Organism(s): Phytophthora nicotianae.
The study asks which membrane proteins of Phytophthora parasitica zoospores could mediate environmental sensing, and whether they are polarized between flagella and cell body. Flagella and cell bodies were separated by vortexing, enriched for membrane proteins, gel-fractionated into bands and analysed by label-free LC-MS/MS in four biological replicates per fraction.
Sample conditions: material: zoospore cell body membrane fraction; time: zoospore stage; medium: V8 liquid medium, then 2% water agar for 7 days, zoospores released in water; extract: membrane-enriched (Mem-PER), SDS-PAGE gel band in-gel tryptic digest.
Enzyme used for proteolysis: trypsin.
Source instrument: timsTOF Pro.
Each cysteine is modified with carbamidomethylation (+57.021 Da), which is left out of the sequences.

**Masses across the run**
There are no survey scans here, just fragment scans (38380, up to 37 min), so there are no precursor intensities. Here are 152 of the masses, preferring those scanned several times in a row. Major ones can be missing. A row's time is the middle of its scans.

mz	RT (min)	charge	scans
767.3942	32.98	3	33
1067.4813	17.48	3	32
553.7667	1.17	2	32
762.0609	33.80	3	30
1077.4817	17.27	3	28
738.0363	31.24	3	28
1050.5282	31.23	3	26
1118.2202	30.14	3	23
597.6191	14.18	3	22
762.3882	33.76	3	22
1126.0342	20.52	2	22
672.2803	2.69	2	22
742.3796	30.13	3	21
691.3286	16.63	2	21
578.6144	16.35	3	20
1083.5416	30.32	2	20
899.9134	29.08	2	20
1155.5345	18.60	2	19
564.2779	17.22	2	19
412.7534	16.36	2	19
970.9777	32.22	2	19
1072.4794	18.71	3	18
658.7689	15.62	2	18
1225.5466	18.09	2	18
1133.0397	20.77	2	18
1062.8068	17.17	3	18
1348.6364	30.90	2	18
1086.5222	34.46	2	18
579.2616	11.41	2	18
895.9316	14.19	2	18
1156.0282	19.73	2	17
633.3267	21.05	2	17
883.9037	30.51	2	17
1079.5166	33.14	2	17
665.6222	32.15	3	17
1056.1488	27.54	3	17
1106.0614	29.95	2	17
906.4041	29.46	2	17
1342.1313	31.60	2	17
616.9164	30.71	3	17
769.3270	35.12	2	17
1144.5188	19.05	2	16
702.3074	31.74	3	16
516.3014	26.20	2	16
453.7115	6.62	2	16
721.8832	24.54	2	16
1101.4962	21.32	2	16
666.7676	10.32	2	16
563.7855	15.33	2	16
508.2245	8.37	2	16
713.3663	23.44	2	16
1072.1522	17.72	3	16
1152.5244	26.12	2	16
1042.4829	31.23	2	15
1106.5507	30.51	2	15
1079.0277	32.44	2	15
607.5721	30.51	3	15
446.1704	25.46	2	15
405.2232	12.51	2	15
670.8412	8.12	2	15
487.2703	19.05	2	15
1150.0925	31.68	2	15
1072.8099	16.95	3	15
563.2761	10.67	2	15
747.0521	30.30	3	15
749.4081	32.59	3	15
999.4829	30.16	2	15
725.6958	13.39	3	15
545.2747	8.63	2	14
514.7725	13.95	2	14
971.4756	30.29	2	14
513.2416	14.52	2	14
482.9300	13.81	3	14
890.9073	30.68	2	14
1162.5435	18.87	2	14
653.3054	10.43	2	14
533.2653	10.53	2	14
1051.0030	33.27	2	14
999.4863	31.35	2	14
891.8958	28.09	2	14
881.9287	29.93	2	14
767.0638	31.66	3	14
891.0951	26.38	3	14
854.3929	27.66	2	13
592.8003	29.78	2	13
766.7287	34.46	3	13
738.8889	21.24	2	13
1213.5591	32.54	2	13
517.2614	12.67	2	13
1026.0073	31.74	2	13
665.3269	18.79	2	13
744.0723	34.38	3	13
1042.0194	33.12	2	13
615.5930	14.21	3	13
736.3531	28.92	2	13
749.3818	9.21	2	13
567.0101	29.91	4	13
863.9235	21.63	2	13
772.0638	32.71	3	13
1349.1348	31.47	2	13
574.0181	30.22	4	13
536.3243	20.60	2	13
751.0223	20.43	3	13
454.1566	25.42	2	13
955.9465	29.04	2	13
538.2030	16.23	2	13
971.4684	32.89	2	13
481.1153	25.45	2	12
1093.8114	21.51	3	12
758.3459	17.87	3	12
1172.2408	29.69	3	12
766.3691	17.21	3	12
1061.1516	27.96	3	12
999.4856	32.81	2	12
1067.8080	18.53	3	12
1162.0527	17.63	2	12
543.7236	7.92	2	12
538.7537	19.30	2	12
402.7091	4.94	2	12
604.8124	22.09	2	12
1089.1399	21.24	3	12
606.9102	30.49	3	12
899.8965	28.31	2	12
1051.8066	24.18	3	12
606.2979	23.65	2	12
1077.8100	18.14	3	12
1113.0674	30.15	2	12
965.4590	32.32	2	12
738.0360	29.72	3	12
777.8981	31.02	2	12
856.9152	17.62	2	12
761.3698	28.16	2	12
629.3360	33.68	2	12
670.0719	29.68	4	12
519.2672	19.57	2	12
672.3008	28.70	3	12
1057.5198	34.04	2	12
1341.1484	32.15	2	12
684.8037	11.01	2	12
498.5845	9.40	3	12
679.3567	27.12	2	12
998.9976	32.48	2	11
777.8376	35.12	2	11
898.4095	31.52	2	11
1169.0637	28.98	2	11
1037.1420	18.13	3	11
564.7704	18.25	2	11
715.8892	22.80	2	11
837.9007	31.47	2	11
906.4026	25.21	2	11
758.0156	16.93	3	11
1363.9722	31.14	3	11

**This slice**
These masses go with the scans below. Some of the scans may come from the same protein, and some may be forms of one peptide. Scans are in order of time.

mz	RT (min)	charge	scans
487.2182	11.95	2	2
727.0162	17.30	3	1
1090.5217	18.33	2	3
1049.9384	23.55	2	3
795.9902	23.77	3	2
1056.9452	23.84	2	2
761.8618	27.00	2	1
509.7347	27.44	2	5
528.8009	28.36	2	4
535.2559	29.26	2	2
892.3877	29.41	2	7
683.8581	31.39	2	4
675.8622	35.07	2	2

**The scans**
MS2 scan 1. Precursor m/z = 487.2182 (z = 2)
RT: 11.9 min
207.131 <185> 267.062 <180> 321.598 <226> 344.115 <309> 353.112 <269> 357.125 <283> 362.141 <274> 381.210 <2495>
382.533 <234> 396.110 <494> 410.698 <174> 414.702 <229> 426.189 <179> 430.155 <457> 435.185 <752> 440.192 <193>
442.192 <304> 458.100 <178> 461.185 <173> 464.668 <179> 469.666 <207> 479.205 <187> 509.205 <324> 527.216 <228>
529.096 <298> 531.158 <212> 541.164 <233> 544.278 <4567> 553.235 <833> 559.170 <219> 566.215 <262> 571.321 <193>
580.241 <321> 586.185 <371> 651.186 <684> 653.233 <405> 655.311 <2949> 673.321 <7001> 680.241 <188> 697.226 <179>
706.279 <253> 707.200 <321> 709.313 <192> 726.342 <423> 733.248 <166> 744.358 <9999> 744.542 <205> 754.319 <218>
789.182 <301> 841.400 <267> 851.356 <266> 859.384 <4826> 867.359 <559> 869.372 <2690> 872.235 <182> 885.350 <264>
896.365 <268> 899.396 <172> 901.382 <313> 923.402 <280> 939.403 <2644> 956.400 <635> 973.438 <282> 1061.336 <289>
Suggested sequence: NDAEYSFK
Confidence: 0.99
Ion assignments:
  381.210 y3
  544.278 y4
  673.321 y5
  744.358 y6
  859.384 y7
  430.155 b4
  655.311 y5-H2O
  726.342 y6-H2O
  527.216 EYSF internal

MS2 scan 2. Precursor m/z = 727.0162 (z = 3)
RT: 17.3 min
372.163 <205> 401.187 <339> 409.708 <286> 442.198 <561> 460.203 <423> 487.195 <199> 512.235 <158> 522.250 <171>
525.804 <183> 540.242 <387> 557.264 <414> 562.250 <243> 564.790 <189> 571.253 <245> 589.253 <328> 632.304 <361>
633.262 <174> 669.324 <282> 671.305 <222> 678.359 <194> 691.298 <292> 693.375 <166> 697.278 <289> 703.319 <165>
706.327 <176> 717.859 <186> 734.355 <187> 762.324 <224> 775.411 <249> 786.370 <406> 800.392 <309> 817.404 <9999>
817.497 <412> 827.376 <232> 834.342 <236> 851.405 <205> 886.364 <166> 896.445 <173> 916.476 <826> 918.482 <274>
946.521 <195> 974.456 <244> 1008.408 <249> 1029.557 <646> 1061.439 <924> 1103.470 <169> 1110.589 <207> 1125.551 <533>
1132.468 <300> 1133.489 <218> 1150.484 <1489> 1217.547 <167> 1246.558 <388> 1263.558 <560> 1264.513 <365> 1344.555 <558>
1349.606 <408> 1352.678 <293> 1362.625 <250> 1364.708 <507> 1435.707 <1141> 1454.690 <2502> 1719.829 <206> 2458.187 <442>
Suggested sequence: ESTAAEGSTSSAALVPQTTENK
Confidence: 0.90
Ion assignments:
  817.404 y7
  916.476 y8
  1029.557 y9
  1719.829 y17
  460.203 b5
  589.253 b6
  834.342 b9
  1008.408 b11
  1150.484 b13
  1263.558 b14
  1362.625 b15
  703.319 y6-NH3
  800.392 y7-NH3
  851.405 y17-H2O++
  442.198 b5-H2O
  1061.439 b12-H2O
  1132.468 b13-H2O

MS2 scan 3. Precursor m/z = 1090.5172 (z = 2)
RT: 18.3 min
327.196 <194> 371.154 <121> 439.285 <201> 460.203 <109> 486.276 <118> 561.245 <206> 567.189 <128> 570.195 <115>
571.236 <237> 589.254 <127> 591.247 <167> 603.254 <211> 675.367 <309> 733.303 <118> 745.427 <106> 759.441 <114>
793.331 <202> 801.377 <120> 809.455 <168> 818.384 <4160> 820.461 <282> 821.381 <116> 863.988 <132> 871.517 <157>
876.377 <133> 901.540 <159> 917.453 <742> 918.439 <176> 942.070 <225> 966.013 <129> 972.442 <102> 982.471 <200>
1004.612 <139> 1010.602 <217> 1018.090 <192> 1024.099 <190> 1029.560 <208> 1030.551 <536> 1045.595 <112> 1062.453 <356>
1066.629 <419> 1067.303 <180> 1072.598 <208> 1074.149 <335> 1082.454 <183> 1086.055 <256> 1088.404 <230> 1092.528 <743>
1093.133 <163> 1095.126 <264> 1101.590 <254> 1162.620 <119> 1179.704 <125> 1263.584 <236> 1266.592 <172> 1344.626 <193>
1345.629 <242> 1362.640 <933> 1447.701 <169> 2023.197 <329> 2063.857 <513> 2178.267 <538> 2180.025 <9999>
Against scan 2, the neutral mass is about 0.99 Da heavier. Shared peaks include scan 2's b5, b6, b14 and b15. Shifted by that mass: that scan's y7 to 818.384, y8 to 917.453, y9 to 1030.551.
Suggested sequence: ESTAAEGSTSSAALVPQTTEN[Deamidated]K
Confidence: 0.50
Runners-up: ESTAAEGSTSSAALVPQ[Deamidated]TTENK - 0.30; none of these - 0.20
Ion assignments (first sequence):
  818.384 y7
  917.453 y8
  1030.551 y9
  1101.590 y10
  1447.701 y14
  982.471 y20++
  460.203 b5
  589.254 b6
  733.303 b8
  1263.584 b14
  1362.640 b15
  801.377 y7-NH3
  371.154 b4-H2O
  571.236 b6-H2O
  1344.626 b15-H2O
  2180.025 parent
  1345.629 b15-H2O iso1

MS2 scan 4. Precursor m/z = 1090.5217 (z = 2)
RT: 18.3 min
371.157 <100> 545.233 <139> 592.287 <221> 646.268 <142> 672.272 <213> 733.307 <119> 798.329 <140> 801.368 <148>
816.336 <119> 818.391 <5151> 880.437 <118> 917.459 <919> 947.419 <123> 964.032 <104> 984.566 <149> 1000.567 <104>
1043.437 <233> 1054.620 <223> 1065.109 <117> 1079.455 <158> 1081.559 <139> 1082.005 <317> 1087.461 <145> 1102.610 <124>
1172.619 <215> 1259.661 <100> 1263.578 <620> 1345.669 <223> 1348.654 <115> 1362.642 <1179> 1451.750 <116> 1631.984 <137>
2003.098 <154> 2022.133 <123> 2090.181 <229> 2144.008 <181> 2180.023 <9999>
Against scan 2, this peptide measures about 1.00 Da heavier. The peaks in common include scan 2's b14 and b15. Moved by the same mass: scan 2's y7 to 818.391, y8 to 917.459.
Suggested sequence: ESTAAEGSTSSAALVPQ[Deamidated]TTENK
Confidence: 0.60
Runners-up: ESTAAEGSTSSAALVPQTTEN[Deamidated]K - 0.25; none of these - 0.15
Ion assignments (first sequence):
  592.287 y5
  818.391 y7
  917.459 y8
  1172.619 y11
  1259.661 y12
  646.268 b7
  733.307 b8
  1079.455 b12
  1263.578 b14
  1362.642 b15
  801.368 y7-NH3
  371.157 b4-H2O
  816.336 b9-H2O
  1082.005 parent-NH3++
  2180.023 parent

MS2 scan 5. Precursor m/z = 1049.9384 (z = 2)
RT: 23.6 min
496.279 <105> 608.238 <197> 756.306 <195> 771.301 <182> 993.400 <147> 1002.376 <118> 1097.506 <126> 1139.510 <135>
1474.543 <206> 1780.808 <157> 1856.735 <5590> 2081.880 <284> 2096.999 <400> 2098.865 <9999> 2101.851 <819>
Suggested sequence: IEPGVEEEDVCAYDCADK
Confidence: 0.90
Ion assignments:
  608.238 y5
  771.301 y6
  1002.376 y8
  1474.543 y12
  1856.735 y16
  993.400 y17++
  496.279 b5
  1097.506 b10
  2098.865 parent

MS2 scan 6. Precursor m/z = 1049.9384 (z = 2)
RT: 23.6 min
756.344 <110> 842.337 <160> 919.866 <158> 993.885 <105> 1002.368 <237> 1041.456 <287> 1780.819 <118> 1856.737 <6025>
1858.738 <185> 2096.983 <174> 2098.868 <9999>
Suggested sequence: IEPGVEEEDVCAYDCADK
Confidence: 0.60
Runners-up: none of these - 0.40
Ion assignments:
  842.337 y7
  1002.368 y8
  1856.737 y16
  919.866 y16-H2O++
  2098.868 parent

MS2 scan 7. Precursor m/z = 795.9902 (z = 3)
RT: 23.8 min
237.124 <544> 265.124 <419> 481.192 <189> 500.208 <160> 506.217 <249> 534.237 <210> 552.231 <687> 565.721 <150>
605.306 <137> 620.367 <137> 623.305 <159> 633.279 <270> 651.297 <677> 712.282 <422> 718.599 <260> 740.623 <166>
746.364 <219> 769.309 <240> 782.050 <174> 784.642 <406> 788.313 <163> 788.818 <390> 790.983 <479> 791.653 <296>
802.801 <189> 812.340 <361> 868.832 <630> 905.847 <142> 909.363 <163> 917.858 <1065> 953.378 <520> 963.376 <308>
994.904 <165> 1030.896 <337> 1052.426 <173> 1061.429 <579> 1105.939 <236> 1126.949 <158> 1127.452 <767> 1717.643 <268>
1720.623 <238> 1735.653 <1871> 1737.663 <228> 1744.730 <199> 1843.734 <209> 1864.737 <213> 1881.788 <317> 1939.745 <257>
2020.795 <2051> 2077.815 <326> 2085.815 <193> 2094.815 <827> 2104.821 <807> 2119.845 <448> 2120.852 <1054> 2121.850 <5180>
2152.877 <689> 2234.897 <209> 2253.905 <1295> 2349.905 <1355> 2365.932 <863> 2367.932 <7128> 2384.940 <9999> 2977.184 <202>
Suggested sequence: no peptide assigned

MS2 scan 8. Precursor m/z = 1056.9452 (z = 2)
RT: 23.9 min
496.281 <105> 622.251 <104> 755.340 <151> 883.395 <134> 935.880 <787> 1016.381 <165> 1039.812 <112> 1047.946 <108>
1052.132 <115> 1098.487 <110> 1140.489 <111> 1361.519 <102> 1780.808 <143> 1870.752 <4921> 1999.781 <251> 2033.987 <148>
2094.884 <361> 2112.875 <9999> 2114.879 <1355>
Suggested sequence: no confident match

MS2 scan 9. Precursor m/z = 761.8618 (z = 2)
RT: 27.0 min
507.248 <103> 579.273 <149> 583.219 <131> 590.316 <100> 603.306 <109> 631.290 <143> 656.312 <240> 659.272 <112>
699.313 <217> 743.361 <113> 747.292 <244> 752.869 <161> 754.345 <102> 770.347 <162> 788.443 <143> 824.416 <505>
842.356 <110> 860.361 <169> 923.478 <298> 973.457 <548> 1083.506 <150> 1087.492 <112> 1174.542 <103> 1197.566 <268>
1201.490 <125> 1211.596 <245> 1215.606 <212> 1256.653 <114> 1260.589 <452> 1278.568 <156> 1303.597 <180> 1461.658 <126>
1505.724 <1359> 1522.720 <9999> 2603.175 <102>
Suggested sequence: PDLNCVAFGSTDVK
Confidence: 0.90
Ion assignments:
  824.416 y8
  923.478 y9
  1083.506 y10
  1197.566 y11
  699.313 b6
  770.347 b7
  583.219 b5-NH3
  752.869 parent-H2O++
  1522.720 parent

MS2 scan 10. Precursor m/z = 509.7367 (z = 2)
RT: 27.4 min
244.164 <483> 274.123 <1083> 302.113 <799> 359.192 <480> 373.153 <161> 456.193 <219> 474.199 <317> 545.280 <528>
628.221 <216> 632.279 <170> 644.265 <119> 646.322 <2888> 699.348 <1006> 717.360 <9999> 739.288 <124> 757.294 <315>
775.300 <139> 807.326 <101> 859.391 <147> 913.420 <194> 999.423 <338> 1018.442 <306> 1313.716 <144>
Suggested sequence: DWATWDPK
Confidence: 0.99
Ion assignments:
  244.164 y2
  359.192 y3
  545.280 y4
  646.322 y5
  717.360 y6
  302.113 b2
  373.153 b3
  474.199 b4
  775.300 b6
  699.348 y6-H2O
  456.193 b4-H2O
  757.294 b6-H2O
  274.123 a2

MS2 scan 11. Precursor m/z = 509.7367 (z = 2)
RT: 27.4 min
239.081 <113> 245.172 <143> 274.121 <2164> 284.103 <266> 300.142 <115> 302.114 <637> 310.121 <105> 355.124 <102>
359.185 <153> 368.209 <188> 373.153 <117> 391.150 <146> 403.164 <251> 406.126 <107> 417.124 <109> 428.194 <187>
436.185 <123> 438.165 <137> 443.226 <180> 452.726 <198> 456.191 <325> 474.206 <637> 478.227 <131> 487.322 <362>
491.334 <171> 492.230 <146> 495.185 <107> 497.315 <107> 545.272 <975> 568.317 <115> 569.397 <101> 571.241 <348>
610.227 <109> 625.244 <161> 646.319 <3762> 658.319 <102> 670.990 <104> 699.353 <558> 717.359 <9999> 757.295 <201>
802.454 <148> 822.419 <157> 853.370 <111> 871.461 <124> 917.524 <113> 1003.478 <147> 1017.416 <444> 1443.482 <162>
Same precursor as scan 10 and at about the same time. The peaks in common include that scan's b2, b3, b4, y4, y5 and y6.
Suggested sequence: DWATWDPK
Confidence: 0.60
Runners-up: none of these - 0.40
Ion assignments:
  545.272 y4
  646.319 y5
  717.359 y6
  359.185 y6++
  302.114 b2
  373.153 b3
  474.206 b4
  699.353 y6-H2O
  284.103 b2-H2O
  456.191 b4-H2O
  757.295 b6-H2O
  274.121 a2
  403.164 TWD internal

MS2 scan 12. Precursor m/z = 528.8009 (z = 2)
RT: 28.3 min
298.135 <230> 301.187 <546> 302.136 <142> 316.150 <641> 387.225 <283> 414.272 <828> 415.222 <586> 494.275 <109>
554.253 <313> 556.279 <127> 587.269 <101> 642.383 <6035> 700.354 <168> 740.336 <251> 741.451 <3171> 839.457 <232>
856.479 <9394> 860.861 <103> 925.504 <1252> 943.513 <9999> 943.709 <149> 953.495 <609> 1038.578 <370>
Suggested sequence: LSDVLDIGPK
Confidence: 0.99
Ion assignments:
  301.187 y3
  414.272 y4
  642.383 y6
  741.451 y7
  856.479 y8
  943.513 y9
  316.150 b3
  415.222 b4
  839.457 y8-NH3
  925.504 y9-H2O
  387.225 a4
  302.136 SDV internal

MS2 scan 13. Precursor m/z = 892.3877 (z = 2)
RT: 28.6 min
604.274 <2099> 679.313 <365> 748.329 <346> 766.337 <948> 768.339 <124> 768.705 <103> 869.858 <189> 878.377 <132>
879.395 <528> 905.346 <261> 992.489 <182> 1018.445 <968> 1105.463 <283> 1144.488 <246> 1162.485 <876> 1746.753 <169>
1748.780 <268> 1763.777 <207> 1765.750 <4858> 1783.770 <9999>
Suggested sequence: LDDKETSCVNNCAEK selected as M+1
Confidence: 0.35
Runners-up: none of these - 0.65
Ion assignments:
  1162.485 b10
  1144.488 b10-H2O

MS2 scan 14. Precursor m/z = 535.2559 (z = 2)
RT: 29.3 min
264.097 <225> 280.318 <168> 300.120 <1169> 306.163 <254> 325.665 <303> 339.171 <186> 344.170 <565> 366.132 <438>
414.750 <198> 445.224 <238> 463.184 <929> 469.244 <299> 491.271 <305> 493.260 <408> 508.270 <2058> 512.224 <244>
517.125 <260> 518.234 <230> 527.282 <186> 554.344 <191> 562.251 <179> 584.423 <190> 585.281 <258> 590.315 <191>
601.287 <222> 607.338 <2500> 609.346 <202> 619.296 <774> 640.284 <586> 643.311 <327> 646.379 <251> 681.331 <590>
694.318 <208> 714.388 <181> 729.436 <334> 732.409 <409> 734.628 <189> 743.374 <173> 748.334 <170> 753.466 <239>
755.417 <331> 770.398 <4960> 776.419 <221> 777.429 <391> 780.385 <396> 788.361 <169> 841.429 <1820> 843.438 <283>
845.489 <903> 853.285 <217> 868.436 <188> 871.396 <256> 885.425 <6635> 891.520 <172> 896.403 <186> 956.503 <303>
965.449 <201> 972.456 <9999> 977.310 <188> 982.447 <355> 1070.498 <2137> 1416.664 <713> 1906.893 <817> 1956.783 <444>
Suggested sequence: PSDYVFWR
Confidence: 0.99
Ion assignments:
  508.270 y3
  607.338 y4
  770.398 y5
  885.425 y6
  972.456 y7
  300.120 b3
  463.184 b4
  562.251 b5
  344.170 y2-NH3
  590.315 y4-NH3
  366.132 SDY internal

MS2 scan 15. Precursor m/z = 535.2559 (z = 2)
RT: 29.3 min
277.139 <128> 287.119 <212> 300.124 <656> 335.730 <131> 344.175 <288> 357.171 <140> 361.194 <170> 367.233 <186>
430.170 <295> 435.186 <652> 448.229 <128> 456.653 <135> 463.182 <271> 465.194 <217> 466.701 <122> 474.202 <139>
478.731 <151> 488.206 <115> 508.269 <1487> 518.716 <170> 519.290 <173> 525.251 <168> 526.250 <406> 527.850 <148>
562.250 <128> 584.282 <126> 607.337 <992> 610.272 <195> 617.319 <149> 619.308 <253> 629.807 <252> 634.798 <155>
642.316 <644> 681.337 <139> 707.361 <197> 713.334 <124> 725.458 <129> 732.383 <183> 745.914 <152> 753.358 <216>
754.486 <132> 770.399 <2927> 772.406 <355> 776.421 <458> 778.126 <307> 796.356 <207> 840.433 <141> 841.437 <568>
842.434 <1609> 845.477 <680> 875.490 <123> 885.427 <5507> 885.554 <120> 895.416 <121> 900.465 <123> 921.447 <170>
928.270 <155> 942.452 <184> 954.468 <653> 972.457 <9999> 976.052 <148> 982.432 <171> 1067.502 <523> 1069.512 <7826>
The same precursor as scan 14 and at about the same time. Shared peaks include that scan's b3, b4, b5, y3, y4, y5, y6 and y7.
Suggested sequence: PSDYVFWR
Confidence: 0.99
Ion assignments:
  361.194 y2
  508.269 y3
  607.337 y4
  770.399 y5
  885.427 y6
  972.457 y7
  300.124 b3
  463.182 b4
  562.250 b5
  344.175 y2-NH3
  435.186 a4
  526.250 parent-H2O++
  1069.512 parent

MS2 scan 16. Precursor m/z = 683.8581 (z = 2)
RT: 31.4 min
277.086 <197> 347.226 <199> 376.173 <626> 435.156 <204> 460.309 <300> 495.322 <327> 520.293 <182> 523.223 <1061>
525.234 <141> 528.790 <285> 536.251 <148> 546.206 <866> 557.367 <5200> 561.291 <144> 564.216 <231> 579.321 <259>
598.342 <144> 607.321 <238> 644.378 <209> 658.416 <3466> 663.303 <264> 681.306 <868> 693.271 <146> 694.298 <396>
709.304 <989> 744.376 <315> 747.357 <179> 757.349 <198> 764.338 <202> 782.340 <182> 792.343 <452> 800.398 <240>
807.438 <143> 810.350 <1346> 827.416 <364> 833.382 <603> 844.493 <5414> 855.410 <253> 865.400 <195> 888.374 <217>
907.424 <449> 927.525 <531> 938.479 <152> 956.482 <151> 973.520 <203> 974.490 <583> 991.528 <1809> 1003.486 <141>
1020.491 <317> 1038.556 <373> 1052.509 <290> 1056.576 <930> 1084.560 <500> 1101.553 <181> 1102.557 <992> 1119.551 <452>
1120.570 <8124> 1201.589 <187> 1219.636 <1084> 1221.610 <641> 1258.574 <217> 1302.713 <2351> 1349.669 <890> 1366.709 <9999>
Suggested sequence: FVEM[Oxidation]WTPLVTK
Confidence: 0.99
Ion assignments:
  347.226 y3
  460.309 y4
  557.367 y5
  658.416 y6
  844.493 y7
  991.528 y8
  1120.570 y9
  1219.636 y10
  523.223 b4
  709.304 b5
  810.350 b6
  1020.491 b8
  1119.551 b9
  927.525 y8-CH4SO
  973.520 y8-H2O
  974.490 y8-NH3
  1056.576 y9-CH4SO
  1102.557 y9-H2O
  792.343 b6-H2O
  956.482 b8-CH4SO
  1101.553 b9-H2O
  681.306 a5
  1366.709 parent
  277.086 EM[Oxidation] internal
  564.216 EM[Oxidation]WT internal

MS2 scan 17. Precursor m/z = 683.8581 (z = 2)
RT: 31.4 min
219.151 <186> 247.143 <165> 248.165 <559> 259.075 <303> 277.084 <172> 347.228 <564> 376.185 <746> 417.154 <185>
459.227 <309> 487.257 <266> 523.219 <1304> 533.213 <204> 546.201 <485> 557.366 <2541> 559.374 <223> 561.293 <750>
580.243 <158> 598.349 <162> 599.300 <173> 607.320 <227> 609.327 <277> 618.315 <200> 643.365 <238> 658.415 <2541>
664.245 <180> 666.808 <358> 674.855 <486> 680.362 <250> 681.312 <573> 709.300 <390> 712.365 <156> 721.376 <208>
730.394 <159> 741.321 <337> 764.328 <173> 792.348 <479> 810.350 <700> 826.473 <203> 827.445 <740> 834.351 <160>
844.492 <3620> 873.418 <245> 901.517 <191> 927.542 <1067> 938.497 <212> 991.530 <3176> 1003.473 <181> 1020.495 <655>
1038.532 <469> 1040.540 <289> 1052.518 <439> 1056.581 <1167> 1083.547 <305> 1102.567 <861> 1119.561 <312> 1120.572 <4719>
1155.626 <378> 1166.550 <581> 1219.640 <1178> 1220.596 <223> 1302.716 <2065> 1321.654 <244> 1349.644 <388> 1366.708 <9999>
Same precursor as scan 16 and at about the same time. The peaks in common include that scan's b9, y3, y5, y6, y7, y8, y9 and y10.
Suggested sequence: FVEM[Oxidation]WTPLVTK
Confidence: 0.99
Ion assignments:
  248.165 y2
  347.228 y3
  557.366 y5
  658.415 y6
  844.492 y7
  991.530 y8
  1120.572 y9
  1219.640 y10
  247.143 b2
  376.185 b3
  523.219 b4
  709.300 b5
  810.350 b6
  1020.495 b8
  1119.561 b9
  1220.596 b10
  826.473 y7-H2O
  487.257 y8-H2O++
  1102.567 y9-H2O
  459.227 b4-CH4SO
  792.348 b6-H2O
  219.151 a2
  681.312 a5
  674.855 parent-H2O++
  1366.708 parent
  259.075 EM[Oxidation]-H2O internal
  277.084 EM[Oxidation] internal

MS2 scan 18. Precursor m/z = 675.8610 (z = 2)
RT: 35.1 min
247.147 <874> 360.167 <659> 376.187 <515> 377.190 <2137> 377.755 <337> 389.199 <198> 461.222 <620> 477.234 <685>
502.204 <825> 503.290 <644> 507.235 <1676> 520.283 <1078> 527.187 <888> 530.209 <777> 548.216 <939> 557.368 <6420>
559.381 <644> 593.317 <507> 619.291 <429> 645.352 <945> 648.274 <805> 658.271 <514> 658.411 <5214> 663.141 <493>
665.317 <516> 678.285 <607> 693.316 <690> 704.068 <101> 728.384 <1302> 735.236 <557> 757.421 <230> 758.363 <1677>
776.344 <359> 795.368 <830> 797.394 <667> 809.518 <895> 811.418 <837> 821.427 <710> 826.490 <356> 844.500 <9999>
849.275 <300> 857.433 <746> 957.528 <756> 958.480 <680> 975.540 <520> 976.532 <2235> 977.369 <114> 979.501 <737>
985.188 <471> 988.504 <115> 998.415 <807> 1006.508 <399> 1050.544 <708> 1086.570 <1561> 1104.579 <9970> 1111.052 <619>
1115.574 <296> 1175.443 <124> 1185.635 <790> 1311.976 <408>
Compared with scan 16, this peptide measures about 15.99 Da lighter. The peaks in common include scan 16's y5, y6 and y7. Shifted by that mass: scan 16's b4 to 507.235, b5 to 693.316, y8 to 975.540, y9 to 1104.579.
Suggested sequence: FVEMWTPLVTK
Confidence: 0.99
Ion assignments:
  557.368 y5
  658.411 y6
  844.500 y7
  975.540 y8
  1104.579 y9
  247.147 b2
  376.187 b3
  507.235 b4
  693.316 b5
  826.490 y7-H2O
  957.528 y8-H2O
  1086.570 y9-H2O
  1185.635 y10-H2O
  593.317 y10-H2O++
  776.344 b6-H2O
  665.317 a5

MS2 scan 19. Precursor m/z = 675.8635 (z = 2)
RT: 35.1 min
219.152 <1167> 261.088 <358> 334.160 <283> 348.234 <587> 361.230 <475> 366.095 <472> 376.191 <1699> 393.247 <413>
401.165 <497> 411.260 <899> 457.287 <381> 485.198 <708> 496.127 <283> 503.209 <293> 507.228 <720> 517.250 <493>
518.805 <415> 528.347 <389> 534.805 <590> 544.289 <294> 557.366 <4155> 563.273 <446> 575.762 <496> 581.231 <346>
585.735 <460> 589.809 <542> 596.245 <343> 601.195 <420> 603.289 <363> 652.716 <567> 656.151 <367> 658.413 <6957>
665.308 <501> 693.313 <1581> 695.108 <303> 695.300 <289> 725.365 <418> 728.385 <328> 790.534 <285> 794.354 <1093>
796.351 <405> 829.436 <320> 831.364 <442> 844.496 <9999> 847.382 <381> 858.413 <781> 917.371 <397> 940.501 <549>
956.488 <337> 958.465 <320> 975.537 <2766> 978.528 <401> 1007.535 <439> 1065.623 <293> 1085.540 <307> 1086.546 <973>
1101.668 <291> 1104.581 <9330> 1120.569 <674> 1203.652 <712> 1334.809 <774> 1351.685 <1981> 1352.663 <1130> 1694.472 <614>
The same precursor as scan 18 and at about the same time. Shared peaks include scan 18's b3, b4, b5, y5, y6, y7, y8 and y9.
Suggested sequence: FVEMWTPLVTK
Confidence: 0.99
Ion assignments:
  557.366 y5
  658.413 y6
  844.496 y7
  975.537 y8
  1104.581 y9
  1203.652 y10
  376.191 b3
  507.228 b4
  693.313 b5
  794.354 b6
  544.289 y9-NH3++
  1085.540 b9-H2O
  219.152 a2
  411.260 TPLV internal

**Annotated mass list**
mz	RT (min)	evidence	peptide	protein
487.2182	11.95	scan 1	NDAEYSFK	Uncharacterized protein (A0A0W8DUP0)
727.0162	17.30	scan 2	ESTAAEGSTSSAALVPQTTENK	Uncharacterized protein (A0A0W8DUP0)
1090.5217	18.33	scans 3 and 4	ESTAAEGSTSSAALVPQ[Deamidated]TTENK (site uncertain)	Uncharacterized protein (A0A0W8DUP0)
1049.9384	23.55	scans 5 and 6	IEPGVEEEDVCAYDCADK	Uncharacterized protein (A0A0W8DUP0)
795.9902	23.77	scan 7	not assigned	-
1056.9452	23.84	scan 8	not assigned	-
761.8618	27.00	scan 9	PDLNCVAFGSTDVK	Uncharacterized protein (A0A0W8DUP0)
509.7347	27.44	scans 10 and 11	DWATWDPK	Uncharacterized protein (A0A0W8DUP0)
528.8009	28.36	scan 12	LSDVLDIGPK	Uncharacterized protein (A0A0W8DUP0)
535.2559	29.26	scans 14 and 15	PSDYVFWR	Uncharacterized protein (A0A0W8DUP0)
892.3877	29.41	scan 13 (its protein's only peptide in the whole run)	LDDKETSCVNNCAEK selected as M+1 (only a guess)	Mitochondrial import inner membrane translocase subunit (W2FLK8), if the peptide is right (rests on one peptide)
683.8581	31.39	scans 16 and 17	FVEM[Oxidation]WTPLVTK	Uncharacterized protein (A0A0W8DUP0)
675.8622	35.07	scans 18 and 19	FVEMWTPLVTK	Uncharacterized protein (A0A0W8DUP0)

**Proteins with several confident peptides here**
- Scans 1, 2, 3, 4, 5, 9, 10, 12, 14, 15, 16, 17, 18 and 19: 8 peptides of Uncharacterized protein (AM587_10004091, A0A0W8DUP0). These scans cover residues 411-420, 438-445, 452-467, 504-514, 566-587, 616-633 and 670-683 of its 750 residues. Scans 6 and 11 may belong here too.